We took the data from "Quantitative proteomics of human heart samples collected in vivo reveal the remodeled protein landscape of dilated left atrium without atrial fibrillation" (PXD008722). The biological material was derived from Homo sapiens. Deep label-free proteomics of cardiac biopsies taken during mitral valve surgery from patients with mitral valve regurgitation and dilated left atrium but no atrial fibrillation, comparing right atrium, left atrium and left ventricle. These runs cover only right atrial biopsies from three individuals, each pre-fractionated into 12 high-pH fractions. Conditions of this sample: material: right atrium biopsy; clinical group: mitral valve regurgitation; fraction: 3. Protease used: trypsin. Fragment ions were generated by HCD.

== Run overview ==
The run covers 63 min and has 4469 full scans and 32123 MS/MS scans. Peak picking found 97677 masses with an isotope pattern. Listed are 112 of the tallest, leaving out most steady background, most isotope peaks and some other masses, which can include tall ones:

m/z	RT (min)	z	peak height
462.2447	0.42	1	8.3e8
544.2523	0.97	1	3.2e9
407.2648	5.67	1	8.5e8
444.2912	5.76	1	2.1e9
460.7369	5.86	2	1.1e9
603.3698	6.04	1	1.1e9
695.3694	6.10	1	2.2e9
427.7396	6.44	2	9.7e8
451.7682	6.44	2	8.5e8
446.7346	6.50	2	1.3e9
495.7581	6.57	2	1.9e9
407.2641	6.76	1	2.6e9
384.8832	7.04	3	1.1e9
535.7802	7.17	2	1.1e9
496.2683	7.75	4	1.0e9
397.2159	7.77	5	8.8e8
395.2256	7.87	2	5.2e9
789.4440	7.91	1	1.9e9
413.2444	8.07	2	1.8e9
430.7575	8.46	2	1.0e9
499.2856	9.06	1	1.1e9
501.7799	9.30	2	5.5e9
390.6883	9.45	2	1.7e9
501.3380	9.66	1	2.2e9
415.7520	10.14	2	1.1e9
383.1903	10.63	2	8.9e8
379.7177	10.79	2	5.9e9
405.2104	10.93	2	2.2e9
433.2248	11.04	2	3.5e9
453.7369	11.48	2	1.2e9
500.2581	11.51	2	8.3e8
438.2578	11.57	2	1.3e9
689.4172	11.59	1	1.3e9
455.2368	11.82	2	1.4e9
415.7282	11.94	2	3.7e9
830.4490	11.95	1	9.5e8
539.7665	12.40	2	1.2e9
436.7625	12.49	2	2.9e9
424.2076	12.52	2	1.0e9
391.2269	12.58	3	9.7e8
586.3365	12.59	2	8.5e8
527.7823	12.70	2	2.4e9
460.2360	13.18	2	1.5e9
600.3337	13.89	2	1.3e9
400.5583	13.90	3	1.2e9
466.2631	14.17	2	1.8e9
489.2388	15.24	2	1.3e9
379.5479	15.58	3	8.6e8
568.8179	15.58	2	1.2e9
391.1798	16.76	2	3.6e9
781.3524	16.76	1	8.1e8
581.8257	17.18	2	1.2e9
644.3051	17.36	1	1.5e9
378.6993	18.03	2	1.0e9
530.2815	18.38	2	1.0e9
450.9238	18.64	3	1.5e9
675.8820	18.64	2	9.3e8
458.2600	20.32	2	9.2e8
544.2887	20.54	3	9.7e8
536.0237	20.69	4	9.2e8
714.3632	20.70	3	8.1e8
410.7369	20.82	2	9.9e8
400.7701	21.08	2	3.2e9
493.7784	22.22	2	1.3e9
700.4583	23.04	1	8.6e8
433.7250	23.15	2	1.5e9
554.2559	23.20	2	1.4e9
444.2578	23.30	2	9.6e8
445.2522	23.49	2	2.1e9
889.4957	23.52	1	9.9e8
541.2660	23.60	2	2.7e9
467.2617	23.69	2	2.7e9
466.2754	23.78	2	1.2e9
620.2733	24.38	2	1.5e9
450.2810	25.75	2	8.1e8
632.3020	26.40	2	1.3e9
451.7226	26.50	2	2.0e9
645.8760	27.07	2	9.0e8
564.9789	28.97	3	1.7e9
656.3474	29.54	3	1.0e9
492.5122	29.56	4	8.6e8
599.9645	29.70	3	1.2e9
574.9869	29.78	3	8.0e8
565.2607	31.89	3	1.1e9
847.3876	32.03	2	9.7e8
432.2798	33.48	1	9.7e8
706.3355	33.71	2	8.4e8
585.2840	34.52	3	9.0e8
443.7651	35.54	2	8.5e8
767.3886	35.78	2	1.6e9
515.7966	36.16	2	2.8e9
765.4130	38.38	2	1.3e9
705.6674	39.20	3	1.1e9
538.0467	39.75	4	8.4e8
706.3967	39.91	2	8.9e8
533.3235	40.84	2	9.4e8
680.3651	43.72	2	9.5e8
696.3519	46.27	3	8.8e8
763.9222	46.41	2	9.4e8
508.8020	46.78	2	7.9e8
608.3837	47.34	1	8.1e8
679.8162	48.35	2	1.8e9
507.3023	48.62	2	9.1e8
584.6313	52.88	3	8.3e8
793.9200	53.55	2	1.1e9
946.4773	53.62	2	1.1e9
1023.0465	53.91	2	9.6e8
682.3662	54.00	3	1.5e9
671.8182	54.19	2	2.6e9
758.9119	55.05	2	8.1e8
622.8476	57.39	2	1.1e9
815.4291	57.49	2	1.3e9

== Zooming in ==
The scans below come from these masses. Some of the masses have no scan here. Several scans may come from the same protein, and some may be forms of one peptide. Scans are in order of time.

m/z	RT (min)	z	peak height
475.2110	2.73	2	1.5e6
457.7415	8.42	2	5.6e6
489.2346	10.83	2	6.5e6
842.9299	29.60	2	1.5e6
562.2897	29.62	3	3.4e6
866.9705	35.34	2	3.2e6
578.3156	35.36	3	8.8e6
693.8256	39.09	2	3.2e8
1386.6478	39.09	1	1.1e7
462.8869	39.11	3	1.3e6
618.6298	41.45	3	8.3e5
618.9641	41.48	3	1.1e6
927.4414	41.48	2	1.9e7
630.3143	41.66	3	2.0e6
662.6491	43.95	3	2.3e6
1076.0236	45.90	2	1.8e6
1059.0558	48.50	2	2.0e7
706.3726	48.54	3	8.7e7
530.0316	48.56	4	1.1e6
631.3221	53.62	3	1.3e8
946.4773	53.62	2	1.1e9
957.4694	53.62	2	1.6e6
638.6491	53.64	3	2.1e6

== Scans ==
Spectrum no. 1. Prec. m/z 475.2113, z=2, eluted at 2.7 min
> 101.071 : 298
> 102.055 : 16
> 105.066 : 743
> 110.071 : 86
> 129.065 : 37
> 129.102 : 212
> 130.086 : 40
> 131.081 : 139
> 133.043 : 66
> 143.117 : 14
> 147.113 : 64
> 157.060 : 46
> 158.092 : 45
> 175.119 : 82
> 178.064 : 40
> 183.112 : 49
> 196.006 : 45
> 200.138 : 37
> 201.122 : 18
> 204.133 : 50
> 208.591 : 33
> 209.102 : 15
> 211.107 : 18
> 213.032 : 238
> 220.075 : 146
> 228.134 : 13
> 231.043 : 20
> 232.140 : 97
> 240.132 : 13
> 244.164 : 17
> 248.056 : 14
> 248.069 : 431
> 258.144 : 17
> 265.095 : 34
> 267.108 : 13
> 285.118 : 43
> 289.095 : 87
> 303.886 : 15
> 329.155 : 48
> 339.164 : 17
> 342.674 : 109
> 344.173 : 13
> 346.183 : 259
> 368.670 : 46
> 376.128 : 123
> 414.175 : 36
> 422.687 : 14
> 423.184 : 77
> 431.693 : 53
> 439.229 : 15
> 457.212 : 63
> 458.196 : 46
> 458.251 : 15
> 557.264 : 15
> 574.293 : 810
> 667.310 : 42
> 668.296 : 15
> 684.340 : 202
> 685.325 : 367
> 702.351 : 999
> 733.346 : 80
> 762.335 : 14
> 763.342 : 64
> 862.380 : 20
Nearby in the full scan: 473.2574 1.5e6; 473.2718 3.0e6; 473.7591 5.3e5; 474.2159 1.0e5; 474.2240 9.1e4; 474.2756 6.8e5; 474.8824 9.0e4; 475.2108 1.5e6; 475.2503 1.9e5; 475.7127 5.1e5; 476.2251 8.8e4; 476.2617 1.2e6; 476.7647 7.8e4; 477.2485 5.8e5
Top candidate: SC[Carbamidomethyl]QVENGR
Est. probability: 99%
Protein: Muscleblind-like protein 1 (MBNL1, Q9NR56) (or a close relative)
Marked peaks: 702.35 y6; 574.29 y5; 248.07 b2; 685.33 y6-NH3; 101.07 imm Q; 346.18 y3; 684.34 y6-H2O; 220.08 a2; 376.13 b3; 342.67 y6-H2O++; 232.14 y2; 289.10 internal-C[Carbamidomethyl]Q; 175.12 y1; 423.18 y7-NH3++; 133.04 imm C(cam); 457.21 y4-H2O; 431.69 y7++; 329.16 y3-NH3; 458.20 y4-NH3; 158.09 y1-NH3; 200.14 internal-QV-CO; 862.38 y7; 102.06 imm E; 557.26 y5-NH3; 422.69 y7-H2O++; 228.13 internal-QV

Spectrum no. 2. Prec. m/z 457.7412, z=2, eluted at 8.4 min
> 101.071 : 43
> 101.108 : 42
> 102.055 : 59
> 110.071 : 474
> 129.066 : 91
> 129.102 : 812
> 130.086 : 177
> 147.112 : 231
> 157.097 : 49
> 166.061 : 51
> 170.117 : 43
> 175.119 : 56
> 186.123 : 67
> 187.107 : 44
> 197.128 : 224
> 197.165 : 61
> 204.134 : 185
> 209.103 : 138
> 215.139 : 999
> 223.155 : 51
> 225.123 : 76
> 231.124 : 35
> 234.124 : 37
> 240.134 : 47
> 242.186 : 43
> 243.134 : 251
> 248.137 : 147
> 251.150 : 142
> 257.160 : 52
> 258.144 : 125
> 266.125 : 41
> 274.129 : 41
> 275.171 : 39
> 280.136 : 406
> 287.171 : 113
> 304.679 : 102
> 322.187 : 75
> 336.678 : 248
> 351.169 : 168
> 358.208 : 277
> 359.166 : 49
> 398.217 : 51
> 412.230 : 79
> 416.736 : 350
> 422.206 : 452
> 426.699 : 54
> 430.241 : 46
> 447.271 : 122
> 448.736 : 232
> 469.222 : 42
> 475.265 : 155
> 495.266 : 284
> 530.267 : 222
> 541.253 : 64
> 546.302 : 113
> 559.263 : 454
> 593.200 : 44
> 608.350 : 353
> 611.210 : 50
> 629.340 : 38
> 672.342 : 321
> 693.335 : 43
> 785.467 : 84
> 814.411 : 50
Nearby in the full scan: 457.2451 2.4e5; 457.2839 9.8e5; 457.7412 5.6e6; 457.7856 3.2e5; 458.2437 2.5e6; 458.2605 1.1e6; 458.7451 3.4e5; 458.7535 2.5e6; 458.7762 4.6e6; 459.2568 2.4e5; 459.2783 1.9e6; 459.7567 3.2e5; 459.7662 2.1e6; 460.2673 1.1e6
Top candidate: EILHAM[Oxidation]GK
Est. probability: 99%
Protein: Amine oxidase [flavin-containing] B (MAOB, P27338)
Marked peaks: 215.14 a2; 129.10 y1-H2O; 110.07 imm H; 559.26 y5; 422.21 y4; 280.14 y5++; 608.35 y6-CH4SO; 672.34 y6; 495.27 y5-CH4SO; 358.21 y4-CH4SO; 243.13 b2; 336.68 y6++; 448.74 parent-H2O++; 147.11 y1; 204.13 y2; 130.09 y1-NH3; 351.17 y3; 475.27 b4-H2O; 248.14 y5-CH4SO++; 251.15 internal-LH; 209.10 internal-HA; 287.17 y3-CH4SO; 546.30 b5-H2O; 304.68 y6-CH4SO++; 225.12 b2-H2O; 322.19 internal-LHA; 186.12 y2-H2O; 102.06 a1; 223.16 internal-LH-CO; 187.11 y2-NH3; 693.34 b6-H2O; 469.22 internal-LHAM[Oxidation]; 101.11 imm K

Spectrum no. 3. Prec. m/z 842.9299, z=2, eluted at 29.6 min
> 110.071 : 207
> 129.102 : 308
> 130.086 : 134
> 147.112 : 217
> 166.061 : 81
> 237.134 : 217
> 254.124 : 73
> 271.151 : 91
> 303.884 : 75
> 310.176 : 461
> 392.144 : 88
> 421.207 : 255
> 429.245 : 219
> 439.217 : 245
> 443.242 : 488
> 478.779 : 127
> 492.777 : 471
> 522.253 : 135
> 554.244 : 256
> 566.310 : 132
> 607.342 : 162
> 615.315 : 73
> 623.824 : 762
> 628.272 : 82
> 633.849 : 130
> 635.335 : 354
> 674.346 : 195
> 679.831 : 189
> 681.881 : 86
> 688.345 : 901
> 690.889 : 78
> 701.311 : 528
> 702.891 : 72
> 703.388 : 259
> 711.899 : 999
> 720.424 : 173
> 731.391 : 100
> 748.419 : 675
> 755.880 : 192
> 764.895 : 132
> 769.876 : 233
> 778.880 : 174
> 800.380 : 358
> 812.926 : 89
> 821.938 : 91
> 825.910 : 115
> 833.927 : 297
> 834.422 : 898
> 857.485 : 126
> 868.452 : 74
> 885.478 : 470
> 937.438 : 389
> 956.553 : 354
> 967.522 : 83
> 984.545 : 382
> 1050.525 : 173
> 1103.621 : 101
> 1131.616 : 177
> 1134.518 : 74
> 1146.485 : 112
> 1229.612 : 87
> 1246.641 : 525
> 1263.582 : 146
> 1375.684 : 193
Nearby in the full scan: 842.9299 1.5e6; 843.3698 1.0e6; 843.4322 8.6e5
Top candidate: NRNHLLHVFDEYK
Est. probability: 99%
Protein: Annexin A4 (ANXA4, P09525)
Marked peaks: 688.35 b11++; 834.42 parent-NH3++; 623.82 b10++; 748.42 b6; 701.31 y5; 1246.64 b10; 443.24 b7++; 492.78 b8++; 885.48 b7; 310.18 y2; 937.44 y7; 984.55 b8; 800.38 y6; 635.34 b5; 956.55 a8; 129.10 y1-H2O; 833.93 parent-H2O++; 554.24 y4; 421.21 y3-H2O; 439.22 y3; 769.88 b12++; 147.11 y1; 237.13 internal-HV; 110.07 imm H; 1375.68 b11; 679.83 b11-NH3++; 1131.62 b9; 720.42 a6; 1050.53 y8; 607.34 a5; 522.25 b4; 130.09 y1-NH3; 566.31 b9++; 857.49 a7; 1103.62 a9; 731.39 b6-NH3; 271.15 b2; 392.14 internal-FDE; 1229.61 b10-NH3; 967.52 b8-NH3; 868.45 b7-NH3; 254.12 b2-NH3; 615.32 b10-NH3++

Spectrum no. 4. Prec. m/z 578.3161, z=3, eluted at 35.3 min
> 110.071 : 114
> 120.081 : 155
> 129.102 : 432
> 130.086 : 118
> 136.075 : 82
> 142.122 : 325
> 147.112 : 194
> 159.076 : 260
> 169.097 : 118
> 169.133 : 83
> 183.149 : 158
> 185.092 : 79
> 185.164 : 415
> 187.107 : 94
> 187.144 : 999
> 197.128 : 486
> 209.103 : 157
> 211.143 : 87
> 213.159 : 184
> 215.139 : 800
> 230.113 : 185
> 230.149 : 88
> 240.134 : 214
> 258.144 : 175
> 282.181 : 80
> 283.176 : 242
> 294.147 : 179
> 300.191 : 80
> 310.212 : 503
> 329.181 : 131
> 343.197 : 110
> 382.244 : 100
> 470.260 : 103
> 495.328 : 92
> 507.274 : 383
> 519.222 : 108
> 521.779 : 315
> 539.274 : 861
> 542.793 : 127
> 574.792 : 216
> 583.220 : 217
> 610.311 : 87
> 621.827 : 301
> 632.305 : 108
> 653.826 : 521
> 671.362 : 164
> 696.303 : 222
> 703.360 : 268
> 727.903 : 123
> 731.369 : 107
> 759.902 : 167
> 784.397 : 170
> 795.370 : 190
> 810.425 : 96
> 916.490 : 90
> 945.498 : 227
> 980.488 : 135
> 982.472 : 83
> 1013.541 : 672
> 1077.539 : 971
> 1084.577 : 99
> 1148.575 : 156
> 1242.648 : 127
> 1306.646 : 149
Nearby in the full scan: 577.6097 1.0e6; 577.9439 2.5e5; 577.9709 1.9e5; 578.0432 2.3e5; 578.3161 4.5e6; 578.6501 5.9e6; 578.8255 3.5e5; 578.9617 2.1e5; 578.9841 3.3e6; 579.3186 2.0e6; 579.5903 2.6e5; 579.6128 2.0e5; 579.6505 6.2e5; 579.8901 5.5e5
Top candidate: ITLVSAAPGKVIC[Carbamidomethyl]EM[Oxidation]K
Est. probability: 99%
Protein: Acyl-coenzyme A thioesterase 13 (ACOT13, Q9NPJ3)
Marked peaks: 187.14 a2; 1077.54 y9; 539.27 y9++; 215.14 b2; 1013.54 y9-CH4SO; 653.83 y12++; 310.21 b3-H2O; 197.13 b2-H2O; 129.10 y1-H2O; 185.16 internal-LV-CO; 507.27 y9-CH4SO++; 621.83 y12-CH4SO++; 703.36 y13++; 159.08 internal-SA; 283.18 internal-PGK; 696.30 y5; 583.22 y4; 574.79 y10++; 240.13 internal-AAP; 147.11 y1; 795.37 y6; 230.11 internal-SAA; 213.16 internal-LV; 294.15 y2; 258.14 internal-VSA; 759.90 y14++; 671.36 y13-CH4SO++; 1148.58 y10; 1306.65 y12; 980.49 y8; 329.18 internal-VSAA; 542.79 y10-CH4SO++; 1242.65 y12-CH4SO; 727.90 y14-CH4SO++; 130.09 y1-NH3; 169.10 internal-AP; 519.22 y4-CH4SO; 632.31 y5-CH4SO; 731.37 y6-CH4SO; 382.24 internal-PGKV; 1084.58 y10-CH4SO; 810.43 y15++; 187.11 internal-VS; 495.33 internal-PGKVI; 916.49 y8-CH4SO; 230.15 y2-CH4SO; 610.31 y11++; 282.18 internal-LVS-H2O; 300.19 internal-LVS

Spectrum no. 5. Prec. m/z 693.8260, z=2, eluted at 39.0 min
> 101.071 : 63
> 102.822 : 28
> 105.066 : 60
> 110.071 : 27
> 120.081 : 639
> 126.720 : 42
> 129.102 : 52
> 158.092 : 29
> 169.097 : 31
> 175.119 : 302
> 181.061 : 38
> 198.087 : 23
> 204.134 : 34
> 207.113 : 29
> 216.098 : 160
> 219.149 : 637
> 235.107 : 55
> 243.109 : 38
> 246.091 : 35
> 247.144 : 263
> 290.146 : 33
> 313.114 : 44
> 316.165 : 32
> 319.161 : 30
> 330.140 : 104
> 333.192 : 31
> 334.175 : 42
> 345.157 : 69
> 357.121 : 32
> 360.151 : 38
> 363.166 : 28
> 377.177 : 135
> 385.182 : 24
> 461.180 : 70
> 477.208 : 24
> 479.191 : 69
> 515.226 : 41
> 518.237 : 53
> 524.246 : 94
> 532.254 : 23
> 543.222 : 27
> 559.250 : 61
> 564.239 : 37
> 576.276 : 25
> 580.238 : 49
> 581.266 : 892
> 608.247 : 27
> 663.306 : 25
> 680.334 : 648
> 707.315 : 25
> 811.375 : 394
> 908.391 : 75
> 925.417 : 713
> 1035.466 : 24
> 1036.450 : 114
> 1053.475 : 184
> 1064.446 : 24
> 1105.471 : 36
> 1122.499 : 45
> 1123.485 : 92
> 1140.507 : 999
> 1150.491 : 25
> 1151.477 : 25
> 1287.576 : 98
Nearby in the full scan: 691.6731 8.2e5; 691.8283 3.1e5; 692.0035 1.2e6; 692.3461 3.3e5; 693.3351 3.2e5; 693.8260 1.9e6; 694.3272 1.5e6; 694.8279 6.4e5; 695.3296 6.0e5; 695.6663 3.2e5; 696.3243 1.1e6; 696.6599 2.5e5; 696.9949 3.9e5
Top candidate: VFSQNMVGFSDR
Est. probability: 99%
Protein: Myosin-binding protein C, cardiac-type (MYBPC3, Q14896)
Marked peaks: 1140.51 y10; 581.27 y5; 925.42 y8; 680.33 y6; 120.08 imm F; 219.15 a2; 811.38 y7; 175.12 y1; 247.14 b2; 1053.48 y9; 216.10 internal-SQ; 377.18 y3; 1036.45 y9-NH3; 330.14 internal-SQN; 1287.58 y11; 524.25 y4; 1123.49 y10-NH3; 908.39 y8-NH3; 461.18 internal-SQNM; 345.16 internal-NMV; 101.07 imm Q; 559.25 b5-NH3; 235.11 internal-FS; 518.24 y9-H2O++; 1122.50 y10-H2O; 334.18 b3; 243.11 internal-QN; 360.15 y3-NH3; 564.24 y5-NH3; 246.09 internal-NM; 290.15 y2; 316.17 b3-H2O; 158.09 y1-NH3; 207.11 internal-FS-CO; 363.17 internal-FSQ; 576.28 b5; 663.31 y6-NH3; 707.32 b6; 477.21 internal-FSQN; 1035.47 y9-H2O; 198.09 internal-SQ-H2O

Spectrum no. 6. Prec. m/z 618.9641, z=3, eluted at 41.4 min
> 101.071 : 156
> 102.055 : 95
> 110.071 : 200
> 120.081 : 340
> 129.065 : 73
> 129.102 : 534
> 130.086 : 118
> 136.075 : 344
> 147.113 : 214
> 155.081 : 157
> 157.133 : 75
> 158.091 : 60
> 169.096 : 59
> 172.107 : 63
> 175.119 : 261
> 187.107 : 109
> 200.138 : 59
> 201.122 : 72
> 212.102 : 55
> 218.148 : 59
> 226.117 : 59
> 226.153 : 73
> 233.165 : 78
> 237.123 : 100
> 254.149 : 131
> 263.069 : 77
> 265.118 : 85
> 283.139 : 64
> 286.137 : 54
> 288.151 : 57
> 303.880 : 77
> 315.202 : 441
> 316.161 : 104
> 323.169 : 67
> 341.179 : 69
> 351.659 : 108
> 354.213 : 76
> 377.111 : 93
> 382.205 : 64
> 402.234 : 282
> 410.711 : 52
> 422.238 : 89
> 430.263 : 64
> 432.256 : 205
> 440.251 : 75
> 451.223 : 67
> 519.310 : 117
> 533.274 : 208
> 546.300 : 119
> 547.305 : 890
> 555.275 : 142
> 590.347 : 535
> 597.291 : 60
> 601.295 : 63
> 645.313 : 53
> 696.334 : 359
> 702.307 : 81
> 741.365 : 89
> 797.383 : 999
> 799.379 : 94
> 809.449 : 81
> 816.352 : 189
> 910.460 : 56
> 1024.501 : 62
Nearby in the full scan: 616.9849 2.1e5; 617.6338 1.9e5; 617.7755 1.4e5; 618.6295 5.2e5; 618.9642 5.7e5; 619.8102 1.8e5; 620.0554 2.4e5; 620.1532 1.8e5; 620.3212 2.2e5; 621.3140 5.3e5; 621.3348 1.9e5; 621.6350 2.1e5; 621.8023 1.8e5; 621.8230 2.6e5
Top candidate: GAPGVSVDM[Oxidation]NITYMSPAK isolated at M+1
Est. probability: 99%
Protein: Acyl-coenzyme A thioesterase 13 (ACOT13, Q9NPJ3)
Marked peaks: 797.38 y7; 129.10 y1-H2O; 315.20 y3; 696.33 y6; 136.08 imm Y; 402.23 y4; 147.11 y1; 533.27 y5; 101.07 a2; 555.28 internal-PGVSVD; 254.15 internal-PGV; 130.09 y1-NH3; 377.11 internal-DM[Oxidation]N; 354.21 a5; 440.25 internal-PGVSV; 129.07 b2; 201.12 y2-NH3; 341.18 internal-PGVS; 451.22 b6-H2O; 382.21 b5; 283.14 b4; 1024.50 y9; 597.29 parent-CH4SO+++; 218.15 y2; 226.12 b3; 200.14 y2-H2O; 910.46 y8

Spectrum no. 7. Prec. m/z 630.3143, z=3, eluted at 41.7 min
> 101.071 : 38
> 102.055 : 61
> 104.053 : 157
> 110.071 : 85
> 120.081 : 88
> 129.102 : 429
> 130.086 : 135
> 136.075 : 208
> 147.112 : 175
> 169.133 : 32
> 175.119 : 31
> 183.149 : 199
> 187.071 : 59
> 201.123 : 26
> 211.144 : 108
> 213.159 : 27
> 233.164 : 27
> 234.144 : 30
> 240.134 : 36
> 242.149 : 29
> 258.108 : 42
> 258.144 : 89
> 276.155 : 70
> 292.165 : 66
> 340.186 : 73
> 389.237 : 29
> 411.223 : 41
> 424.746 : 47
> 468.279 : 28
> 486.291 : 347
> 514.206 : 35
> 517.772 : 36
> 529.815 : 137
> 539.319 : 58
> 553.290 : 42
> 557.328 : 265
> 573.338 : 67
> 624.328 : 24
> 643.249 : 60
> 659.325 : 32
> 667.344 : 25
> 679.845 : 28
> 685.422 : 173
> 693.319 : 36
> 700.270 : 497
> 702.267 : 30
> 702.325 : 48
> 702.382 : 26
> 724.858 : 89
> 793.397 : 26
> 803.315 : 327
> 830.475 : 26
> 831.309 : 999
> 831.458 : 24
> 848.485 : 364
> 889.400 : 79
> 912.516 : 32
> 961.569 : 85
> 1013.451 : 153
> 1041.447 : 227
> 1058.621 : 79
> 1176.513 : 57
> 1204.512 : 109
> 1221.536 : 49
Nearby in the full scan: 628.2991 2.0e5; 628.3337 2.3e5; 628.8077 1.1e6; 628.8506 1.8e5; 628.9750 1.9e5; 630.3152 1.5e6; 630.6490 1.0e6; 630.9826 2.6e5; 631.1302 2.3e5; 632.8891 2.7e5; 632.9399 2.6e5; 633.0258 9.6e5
Top candidate: C[Pyro-carbamidomethyl]VRDEGMPIYKAPLEK
Est. probability: 70%
Protein: DnaJ homolog subfamily A member 4 (DNAJA4, Q8WW22), if the peptide is right
Marked peaks: 831.31 b7; 700.27 b6; 129.10 y1-H2O; 848.49 y7; 486.29 y4; 803.32 a7; 557.33 y5; 1041.45 b9; 136.08 imm Y; 183.15 internal-PI-CO; 147.11 y1; 685.42 y6; 104.05 imm M; 1013.45 a9; 529.82 y9++; 130.09 y1-NH3; 1204.51 b10; 211.14 internal-PI; 258.14 y2-H2O; 961.57 y8; 1058.62 y9; 340.19 internal-PLE; 276.16 y2; 573.34 internal-PIYKA; 292.17 internal-YK; 102.06 imm E; 643.25 b5; 187.07 internal-EG; 539.32 y5-H2O; 1176.51 a10; 702.33 b12++; 424.75 y7++; 411.22 internal-APLE; 693.32 b12-H2O++; 514.21 b4; 389.24 y3; 468.28 y4-H2O; 830.48 y7-H2O; 831.46 y7-NH3

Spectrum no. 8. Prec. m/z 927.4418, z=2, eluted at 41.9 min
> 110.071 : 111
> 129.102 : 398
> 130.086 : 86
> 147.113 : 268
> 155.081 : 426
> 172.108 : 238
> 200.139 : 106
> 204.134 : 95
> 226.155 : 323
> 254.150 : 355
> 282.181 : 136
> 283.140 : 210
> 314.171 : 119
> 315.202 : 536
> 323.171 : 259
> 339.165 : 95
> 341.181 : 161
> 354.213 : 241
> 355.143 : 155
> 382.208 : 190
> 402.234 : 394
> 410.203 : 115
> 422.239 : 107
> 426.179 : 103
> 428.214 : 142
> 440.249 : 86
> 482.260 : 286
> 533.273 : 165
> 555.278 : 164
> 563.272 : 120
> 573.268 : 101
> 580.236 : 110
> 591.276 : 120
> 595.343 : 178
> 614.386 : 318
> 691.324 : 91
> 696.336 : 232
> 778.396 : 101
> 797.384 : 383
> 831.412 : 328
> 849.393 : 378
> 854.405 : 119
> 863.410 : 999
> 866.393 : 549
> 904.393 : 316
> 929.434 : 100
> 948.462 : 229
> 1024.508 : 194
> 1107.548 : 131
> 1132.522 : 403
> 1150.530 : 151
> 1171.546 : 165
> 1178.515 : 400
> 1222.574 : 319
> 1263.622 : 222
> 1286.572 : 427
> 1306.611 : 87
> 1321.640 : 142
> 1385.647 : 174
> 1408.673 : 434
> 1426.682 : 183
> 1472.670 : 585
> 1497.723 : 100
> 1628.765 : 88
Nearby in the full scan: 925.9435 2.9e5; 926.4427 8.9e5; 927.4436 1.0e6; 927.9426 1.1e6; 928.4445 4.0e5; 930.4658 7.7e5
Top candidate: GAPGVSVDM[Oxidation]NITYMSPAK
Est. probability: 99%
Protein: Acyl-coenzyme A thioesterase 13 (ACOT13, Q9NPJ3)
Marked peaks: 863.41 y16++; 1472.67 y13; 315.20 y3; 1408.67 y13-CH4SO; 1286.57 y11; 129.10 y1-H2O; 402.23 y4; 797.38 y7; 254.15 internal-PGV; 831.41 y16-CH4SO++; 1222.57 y11-CH4SO; 147.11 y1; 354.21 a5; 696.34 y6; 283.14 b4; 1024.51 y9; 382.21 b5; 1385.65 y12; 1171.55 y10; 533.27 y5; 555.28 internal-PGVSVD; 341.18 internal-PGVS; 1321.64 y12-CH4SO; 1107.55 y10-CH4SO; 854.41 y16-H2O++; 200.14 y2-H2O; 1628.77 y15; 130.09 y1-NH3; 440.25 internal-PGVSV

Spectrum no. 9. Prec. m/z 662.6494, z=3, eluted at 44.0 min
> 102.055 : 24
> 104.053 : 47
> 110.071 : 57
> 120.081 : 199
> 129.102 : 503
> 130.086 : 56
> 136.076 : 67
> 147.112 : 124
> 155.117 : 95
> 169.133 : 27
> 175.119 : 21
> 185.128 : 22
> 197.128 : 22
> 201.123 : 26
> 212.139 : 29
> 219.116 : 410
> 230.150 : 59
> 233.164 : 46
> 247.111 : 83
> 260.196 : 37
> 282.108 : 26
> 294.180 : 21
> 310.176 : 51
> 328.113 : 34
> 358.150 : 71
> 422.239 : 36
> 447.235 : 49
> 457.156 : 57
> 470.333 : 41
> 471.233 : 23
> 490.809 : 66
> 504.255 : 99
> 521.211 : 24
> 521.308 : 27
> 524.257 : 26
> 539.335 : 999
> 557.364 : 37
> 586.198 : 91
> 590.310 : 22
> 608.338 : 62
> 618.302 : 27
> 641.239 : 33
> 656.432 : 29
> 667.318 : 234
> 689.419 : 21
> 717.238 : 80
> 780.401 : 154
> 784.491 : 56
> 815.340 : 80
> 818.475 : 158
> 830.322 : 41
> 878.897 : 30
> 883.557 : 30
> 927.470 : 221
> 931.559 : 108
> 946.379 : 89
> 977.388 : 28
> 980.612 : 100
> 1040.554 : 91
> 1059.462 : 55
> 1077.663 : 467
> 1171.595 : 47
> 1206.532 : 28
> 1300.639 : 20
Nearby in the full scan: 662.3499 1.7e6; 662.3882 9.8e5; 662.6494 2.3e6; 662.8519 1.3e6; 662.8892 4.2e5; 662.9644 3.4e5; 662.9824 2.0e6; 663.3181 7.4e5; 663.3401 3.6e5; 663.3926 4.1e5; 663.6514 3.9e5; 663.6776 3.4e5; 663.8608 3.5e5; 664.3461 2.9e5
Top candidate: TKPS[Formyl]DEEMLFIYGHYK
Est. probability: 85%
Protein: Acyl-CoA-binding protein (DBI, P07108)
Marked peaks: 129.10 y1-H2O; 667.32 y5; 927.47 y7; 120.08 imm F; 780.40 y6; 147.11 y1; 504.26 y4; 1040.55 y8; 586.20 internal-PS[Formyl]DEE; 946.38 b8; 815.34 b7; 717.24 internal-PS[Formyl]DEEM; 358.15 internal-YGH; 136.08 imm Y; 230.15 b2; 457.16 internal-PS[Formyl]DE; 110.07 imm H; 130.09 y1-NH3; 1059.46 b9; 310.18 y2; 447.24 y3; 104.05 imm M; 1171.60 y9; 328.11 internal-PS[Formyl]D; 878.90 y14++; 212.14 b2-H2O; 1206.53 b10; 521.21 internal-YGHY; 102.06 imm E; 471.23 internal-IYGH; 1300.64 y10

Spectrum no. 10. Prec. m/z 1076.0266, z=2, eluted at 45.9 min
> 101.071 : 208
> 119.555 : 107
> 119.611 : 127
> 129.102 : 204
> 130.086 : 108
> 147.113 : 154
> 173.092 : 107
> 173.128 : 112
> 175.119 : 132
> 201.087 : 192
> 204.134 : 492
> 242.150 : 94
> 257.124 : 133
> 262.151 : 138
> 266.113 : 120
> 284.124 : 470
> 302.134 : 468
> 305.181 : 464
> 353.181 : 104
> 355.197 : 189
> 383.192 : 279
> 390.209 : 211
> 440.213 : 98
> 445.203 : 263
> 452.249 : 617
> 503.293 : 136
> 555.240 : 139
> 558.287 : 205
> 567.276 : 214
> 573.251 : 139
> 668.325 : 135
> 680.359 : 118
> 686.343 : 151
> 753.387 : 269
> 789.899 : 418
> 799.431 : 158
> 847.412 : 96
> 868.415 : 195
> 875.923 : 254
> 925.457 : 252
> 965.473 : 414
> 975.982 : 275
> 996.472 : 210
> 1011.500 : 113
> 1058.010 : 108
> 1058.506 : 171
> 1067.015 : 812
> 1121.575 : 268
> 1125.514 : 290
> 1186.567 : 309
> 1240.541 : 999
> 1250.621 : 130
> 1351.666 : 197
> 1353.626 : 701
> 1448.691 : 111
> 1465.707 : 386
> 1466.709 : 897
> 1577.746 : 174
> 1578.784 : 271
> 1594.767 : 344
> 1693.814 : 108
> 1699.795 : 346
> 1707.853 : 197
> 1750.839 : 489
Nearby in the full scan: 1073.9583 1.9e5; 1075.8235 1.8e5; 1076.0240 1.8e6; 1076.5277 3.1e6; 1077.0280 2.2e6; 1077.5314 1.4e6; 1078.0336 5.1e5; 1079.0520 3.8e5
Top candidate: Q[Deamidated]ATVGDINTERPGMLDFTGK
Est. probability: 99%
Protein: Acyl-CoA-binding protein (DBI, P07108)
Marked peaks: 1067.02 parent-H2O++; 452.25 y4; 204.13 y2; 1750.84 y16; 284.12 b3-H2O; 302.13 b3; 305.18 y3; 789.90 y14++; 965.47 y9; 1465.71 y13; 1699.80 b16; 1186.57 b11; 383.19 b4-H2O; 975.98 y18++; 1578.78 y14; 1121.58 y10; 875.92 y16++; 925.46 y17++; 567.28 y5; 129.10 y1-H2O; 1351.67 y12; 868.42 y8; 201.09 b2; 147.11 y1; 555.24 b6-H2O; 573.25 b6; 668.33 b7-H2O; 1250.62 y11; 680.36 y6; 1011.50 y19++; 1448.69 y13-NH3; 1693.81 y15; 130.09 y1-NH3; 173.09 a2; 440.21 b5-H2O; 847.41 y15++

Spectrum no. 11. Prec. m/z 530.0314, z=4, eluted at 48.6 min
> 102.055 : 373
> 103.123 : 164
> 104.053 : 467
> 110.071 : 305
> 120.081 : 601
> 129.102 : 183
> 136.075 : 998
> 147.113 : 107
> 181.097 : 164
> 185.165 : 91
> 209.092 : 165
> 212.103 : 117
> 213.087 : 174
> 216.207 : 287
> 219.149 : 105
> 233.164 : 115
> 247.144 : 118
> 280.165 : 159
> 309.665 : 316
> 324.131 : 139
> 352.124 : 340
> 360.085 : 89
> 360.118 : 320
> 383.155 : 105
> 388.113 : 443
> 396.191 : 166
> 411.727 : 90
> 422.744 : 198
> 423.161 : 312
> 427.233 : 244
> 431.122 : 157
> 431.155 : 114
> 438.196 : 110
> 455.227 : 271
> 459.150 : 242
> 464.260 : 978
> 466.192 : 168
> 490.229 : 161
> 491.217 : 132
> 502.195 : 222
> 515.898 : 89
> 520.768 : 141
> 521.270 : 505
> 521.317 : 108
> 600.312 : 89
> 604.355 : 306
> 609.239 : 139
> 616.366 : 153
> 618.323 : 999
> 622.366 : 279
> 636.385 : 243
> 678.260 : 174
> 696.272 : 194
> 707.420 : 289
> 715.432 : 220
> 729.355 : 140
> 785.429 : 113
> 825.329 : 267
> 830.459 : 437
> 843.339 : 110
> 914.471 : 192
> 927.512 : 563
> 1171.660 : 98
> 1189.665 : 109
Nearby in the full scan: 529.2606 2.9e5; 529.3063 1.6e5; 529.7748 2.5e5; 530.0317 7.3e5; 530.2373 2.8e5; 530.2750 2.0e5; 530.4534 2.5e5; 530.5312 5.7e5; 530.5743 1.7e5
Top candidate: EPVFIPRPGITYEPPNYK
Est. probability: 60%
Protein: Myosin-binding protein C, cardiac-type (MYBPC3, Q14896), if the peptide is right
Marked peaks: 618.32 y5; 136.08 imm Y; 120.08 imm F; 521.27 y4; 102.06 a1; 309.67 y5++; 622.37 internal-PRPGIT; 455.23 b4-H2O; 129.10 y1-H2O; 209.09 b2-H2O; 729.36 y6-H2O; 438.20 internal-EPPN; 1189.67 b11-H2O; 521.32 internal-PRPGI; 147.11 y1; 411.73 b7-NH3++

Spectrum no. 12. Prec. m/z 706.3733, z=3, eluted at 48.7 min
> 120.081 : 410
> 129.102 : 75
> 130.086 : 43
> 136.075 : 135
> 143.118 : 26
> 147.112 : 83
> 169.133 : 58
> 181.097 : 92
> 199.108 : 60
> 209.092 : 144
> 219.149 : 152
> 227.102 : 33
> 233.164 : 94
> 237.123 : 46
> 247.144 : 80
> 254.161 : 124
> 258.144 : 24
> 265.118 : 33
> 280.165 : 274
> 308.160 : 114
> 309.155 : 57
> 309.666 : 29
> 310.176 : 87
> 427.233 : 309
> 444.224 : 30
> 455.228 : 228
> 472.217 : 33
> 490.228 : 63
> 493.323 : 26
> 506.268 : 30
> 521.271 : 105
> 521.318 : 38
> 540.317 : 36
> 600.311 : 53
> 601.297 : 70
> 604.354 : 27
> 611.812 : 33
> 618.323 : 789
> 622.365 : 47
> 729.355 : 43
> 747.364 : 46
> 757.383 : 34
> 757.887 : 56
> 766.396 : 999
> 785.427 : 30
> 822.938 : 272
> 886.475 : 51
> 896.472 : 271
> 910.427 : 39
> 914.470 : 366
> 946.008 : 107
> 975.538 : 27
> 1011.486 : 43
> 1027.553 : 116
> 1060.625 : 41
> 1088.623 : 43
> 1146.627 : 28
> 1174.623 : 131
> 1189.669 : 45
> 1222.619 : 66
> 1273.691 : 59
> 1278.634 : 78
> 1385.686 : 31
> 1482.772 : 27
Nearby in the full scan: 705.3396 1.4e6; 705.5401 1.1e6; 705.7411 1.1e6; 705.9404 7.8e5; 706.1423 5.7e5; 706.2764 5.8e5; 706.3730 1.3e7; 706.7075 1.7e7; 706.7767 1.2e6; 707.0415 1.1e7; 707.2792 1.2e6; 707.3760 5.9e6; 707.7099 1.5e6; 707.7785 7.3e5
Top candidate: EPVFIPRPGITYEPPNYK
Est. probability: 99%
Protein: Myosin-binding protein C, cardiac-type (MYBPC3, Q14896)
Marked peaks: 766.40 y13++; 618.32 y5; 120.08 imm F; 822.94 y14++; 896.47 y15++; 455.23 b4-H2O; 219.15 internal-VF-CO; 209.09 b2-H2O; 136.08 imm Y; 254.16 internal-PR; 308.16 b3-H2O; 946.01 y16++; 521.27 y4; 310.18 y2; 147.11 y1; 247.14 internal-VF; 1278.63 y11; 129.10 y1-H2O; 601.30 y5-NH3; 199.11 a2; 309.16 internal-PPN; 757.89 y13-NH3++; 622.37 internal-PRPGIT; 747.36 y6; 237.12 internal-TY-CO; 1189.67 b11-H2O; 130.09 y1-NH3; 729.36 y6-H2O; 1088.62 b10-H2O; 910.43 y7; 521.32 internal-PRPGI; 472.22 internal-PPNY; 227.10 b2; 265.12 internal-TY; 309.67 y5++; 1482.77 b13-NH3; 975.54 b9-H2O

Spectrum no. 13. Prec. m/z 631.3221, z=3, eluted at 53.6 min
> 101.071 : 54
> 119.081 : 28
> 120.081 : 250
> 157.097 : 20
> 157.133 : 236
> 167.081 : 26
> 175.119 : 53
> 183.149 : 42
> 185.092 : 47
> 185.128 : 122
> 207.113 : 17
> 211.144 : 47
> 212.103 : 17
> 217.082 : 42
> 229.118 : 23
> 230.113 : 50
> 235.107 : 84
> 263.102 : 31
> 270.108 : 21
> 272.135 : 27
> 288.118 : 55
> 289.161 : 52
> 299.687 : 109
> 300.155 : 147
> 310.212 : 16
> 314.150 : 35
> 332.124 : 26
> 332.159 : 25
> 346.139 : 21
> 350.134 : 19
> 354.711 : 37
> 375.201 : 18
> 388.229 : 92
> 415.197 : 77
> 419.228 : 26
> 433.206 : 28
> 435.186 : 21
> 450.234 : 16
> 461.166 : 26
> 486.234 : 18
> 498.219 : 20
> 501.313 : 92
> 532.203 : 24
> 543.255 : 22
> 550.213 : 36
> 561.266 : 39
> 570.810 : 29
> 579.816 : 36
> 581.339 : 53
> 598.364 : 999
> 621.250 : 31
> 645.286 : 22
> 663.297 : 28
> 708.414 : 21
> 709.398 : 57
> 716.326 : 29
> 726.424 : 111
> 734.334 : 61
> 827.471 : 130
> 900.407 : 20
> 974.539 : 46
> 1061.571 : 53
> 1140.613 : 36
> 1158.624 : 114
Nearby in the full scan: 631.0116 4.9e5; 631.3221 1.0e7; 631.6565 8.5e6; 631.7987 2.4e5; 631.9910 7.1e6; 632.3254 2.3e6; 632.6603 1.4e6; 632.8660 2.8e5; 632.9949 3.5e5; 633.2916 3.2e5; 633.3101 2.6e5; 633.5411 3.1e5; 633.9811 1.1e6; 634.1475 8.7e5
Top candidate: ALDFSEAPSFTQPLVNR
Est. probability: 99%
Protein: Myosin-binding protein C, cardiac-type (MYBPC3, Q14896)
Marked peaks: 598.36 y5; 120.08 imm F; 157.13 a2; 300.16 b3; 827.47 y7; 185.13 b2; 1158.62 y10; 726.42 y6; 299.69 y5++; 501.31 y4; 388.23 y3; 235.11 internal-FS; 734.33 b7; 709.40 y6-NH3; 288.12 internal-SEA; 101.07 imm Q; 1061.57 y9; 581.34 y5-NH3; 175.12 y1; 289.16 y2; 230.11 internal-TQ; 185.09 internal-PS; 211.14 internal-PL; 974.54 y8; 183.15 internal-PL-CO; 217.08 internal-SE; 561.27 internal-PSFTQ; 1140.61 y10-H2O; 579.82 y10++; 314.15 internal-PSF-H2O; 263.10 internal-DF; 716.33 b7-H2O; 570.81 y10-H2O++; 663.30 b6; 433.21 internal-PSFT; 272.14 y2-NH3; 167.08 internal-PS-H2O; 332.12 internal-DFS-H2O; 332.16 internal-PSF; 229.12 internal-LD; 645.29 b6-H2O; 270.11 internal-SEA-H2O; 435.19 internal-FSEA; 157.10 internal-PS-CO; 900.41 b9-H2O; 350.13 internal-DFS; 207.11 internal-FS-CO; 212.10 internal-TQ-H2O; 310.21 internal-PLV

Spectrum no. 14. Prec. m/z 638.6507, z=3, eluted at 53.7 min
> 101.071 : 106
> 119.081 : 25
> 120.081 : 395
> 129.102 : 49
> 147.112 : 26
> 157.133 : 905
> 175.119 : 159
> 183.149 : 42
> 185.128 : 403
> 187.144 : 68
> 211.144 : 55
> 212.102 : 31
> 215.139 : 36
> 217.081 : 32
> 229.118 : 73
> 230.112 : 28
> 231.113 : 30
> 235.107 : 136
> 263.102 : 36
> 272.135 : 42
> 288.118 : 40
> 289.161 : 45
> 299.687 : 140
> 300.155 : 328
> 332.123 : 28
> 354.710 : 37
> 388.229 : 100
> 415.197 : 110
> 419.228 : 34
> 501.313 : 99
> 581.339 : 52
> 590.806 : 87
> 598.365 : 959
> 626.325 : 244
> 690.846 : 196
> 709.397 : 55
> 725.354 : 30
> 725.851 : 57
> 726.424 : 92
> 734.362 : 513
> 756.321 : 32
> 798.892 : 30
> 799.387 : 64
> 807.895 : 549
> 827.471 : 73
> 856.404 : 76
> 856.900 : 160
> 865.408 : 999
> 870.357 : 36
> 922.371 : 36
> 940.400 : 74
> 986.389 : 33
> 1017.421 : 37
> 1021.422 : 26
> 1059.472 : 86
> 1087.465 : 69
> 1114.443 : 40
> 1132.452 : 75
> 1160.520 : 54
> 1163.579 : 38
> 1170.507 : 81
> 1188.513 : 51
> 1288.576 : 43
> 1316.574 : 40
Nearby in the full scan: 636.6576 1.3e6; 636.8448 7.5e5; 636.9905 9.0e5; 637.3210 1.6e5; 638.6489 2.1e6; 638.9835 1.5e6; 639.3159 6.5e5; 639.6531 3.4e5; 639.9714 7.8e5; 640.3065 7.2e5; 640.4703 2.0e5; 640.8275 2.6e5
Relative to scan 13, the neutral mass is about 21.99 Da heavier. The peaks in common include that scan's y1, y2, y3, y4, y5, y5++, y6 and y7. Shifted by that mass: that scan's b7 to 756.32.
Top candidate: ALDFSEAPSFTQPLVNR with a sodium ion in place of a proton (+21.982 Da) (unlocalised)
Est. probability: 90%
Protein: Myosin-binding protein C, cardiac-type (MYBPC3, Q14896)
Marked peaks: 865.41 y15++; 598.37 y5; 157.13 a2; 807.90 y14++; 734.36 y13++; 185.13 b2; 120.08 imm F; 300.16 b3; 690.85 y12++; 856.90 y15-NH3++; 175.12 y1; 299.69 y5++; 235.11 internal-FS; 101.07 imm Q; 388.23 y3; 501.31 y4; 726.42 y6; 1059.47 a10; 1170.51 b11-H2O; 856.40 y15-H2O++; 940.40 b9; 827.47 y7; 229.12 internal-LD; 1087.47 b10; 799.39 y14-NH3++; 725.85 y13-NH3++; 211.14 internal-PL; 709.40 y6-NH3; 1160.52 a11; 581.34 y5-NH3; 1188.51 b11; 289.16 y2; 1288.58 a12; 183.15 internal-PL-CO; 272.14 y2-NH3; 1316.57 b12; 263.10 internal-DF; 756.32 b7; 212.10 internal-TQ-H2O; 798.89 y14-H2O++; 725.35 y13-H2O++; 230.11 internal-TQ

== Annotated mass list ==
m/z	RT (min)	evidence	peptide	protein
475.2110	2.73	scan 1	SC[Carbamidomethyl]QVENGR	MBNL1 (or a close relative)
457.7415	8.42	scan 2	EILHAM[Oxidation]GK	MAOB
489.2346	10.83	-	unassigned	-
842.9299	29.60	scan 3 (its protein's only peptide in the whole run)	NRNHLLHVFDEYK	ANXA4 (rests on one peptide)
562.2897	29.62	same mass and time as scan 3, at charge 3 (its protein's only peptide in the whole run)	NRNHLLHVFDEYK	ANXA4 (rests on one peptide)
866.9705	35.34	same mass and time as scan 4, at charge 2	ITLVSAAPGKVIC[Carbamidomethyl]EM[Oxidation]K	ACOT13
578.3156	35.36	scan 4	ITLVSAAPGKVIC[Carbamidomethyl]EM[Oxidation]K	ACOT13
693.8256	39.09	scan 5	VFSQNMVGFSDR	MYBPC3
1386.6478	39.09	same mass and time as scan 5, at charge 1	VFSQNMVGFSDR	MYBPC3
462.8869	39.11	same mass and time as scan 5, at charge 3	VFSQNMVGFSDR	MYBPC3
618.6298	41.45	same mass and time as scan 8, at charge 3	GAPGVSVDM[Oxidation]NITYMSPAK	ACOT13
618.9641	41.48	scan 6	GAPGVSVDM[Oxidation]NITYMSPAK isolated at M+1	ACOT13
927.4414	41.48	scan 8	GAPGVSVDM[Oxidation]NITYMSPAK	ACOT13
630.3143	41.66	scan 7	C[Pyro-carbamidomethyl]VRDEGMPIYKAPLEK (uncertain)	DNAJA4, if the peptide is right
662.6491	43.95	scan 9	TKPS[Formyl]DEEMLFIYGHYK	DBI
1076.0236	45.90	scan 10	Q[Deamidated]ATVGDINTERPGMLDFTGK	DBI
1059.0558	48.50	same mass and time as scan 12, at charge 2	EPVFIPRPGITYEPPNYK	MYBPC3
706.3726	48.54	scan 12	EPVFIPRPGITYEPPNYK	MYBPC3
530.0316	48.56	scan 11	EPVFIPRPGITYEPPNYK (uncertain)	MYBPC3, if the peptide is right
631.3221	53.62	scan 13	ALDFSEAPSFTQPLVNR	MYBPC3
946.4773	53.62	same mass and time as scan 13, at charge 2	ALDFSEAPSFTQPLVNR	MYBPC3
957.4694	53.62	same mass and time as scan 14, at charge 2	ALDFSEAPSFTQPLVNR and a sodium ion in place of a proton (+21.982 Da), position not fixed by the fragments	MYBPC3
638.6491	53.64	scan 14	ALDFSEAPSFTQPLVNR with a sodium ion in place of a proton (+21.982 Da) (unlocalised)	MYBPC3

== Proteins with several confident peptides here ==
- Scans 4, 6 and 8: 2 peptides of Acyl-coenzyme A thioesterase 13 (ACOT13, Q9NPJ3). These scans cover residues 28-43 and 78-95 of its 140 residues.
- Scans 5, 12, 13 and 14: 3 peptides of Myosin-binding protein C, cardiac-type (MYBPC3, Q14896). These scans cover residues 1139-1150 and 1156-1190 of its 1274 residues. Scan 11 may belong here too.
- Scans 9 and 10: 2 peptides of Acyl-CoA-binding protein (DBI, P07108). These scans cover residues 18-53 of its 87 residues.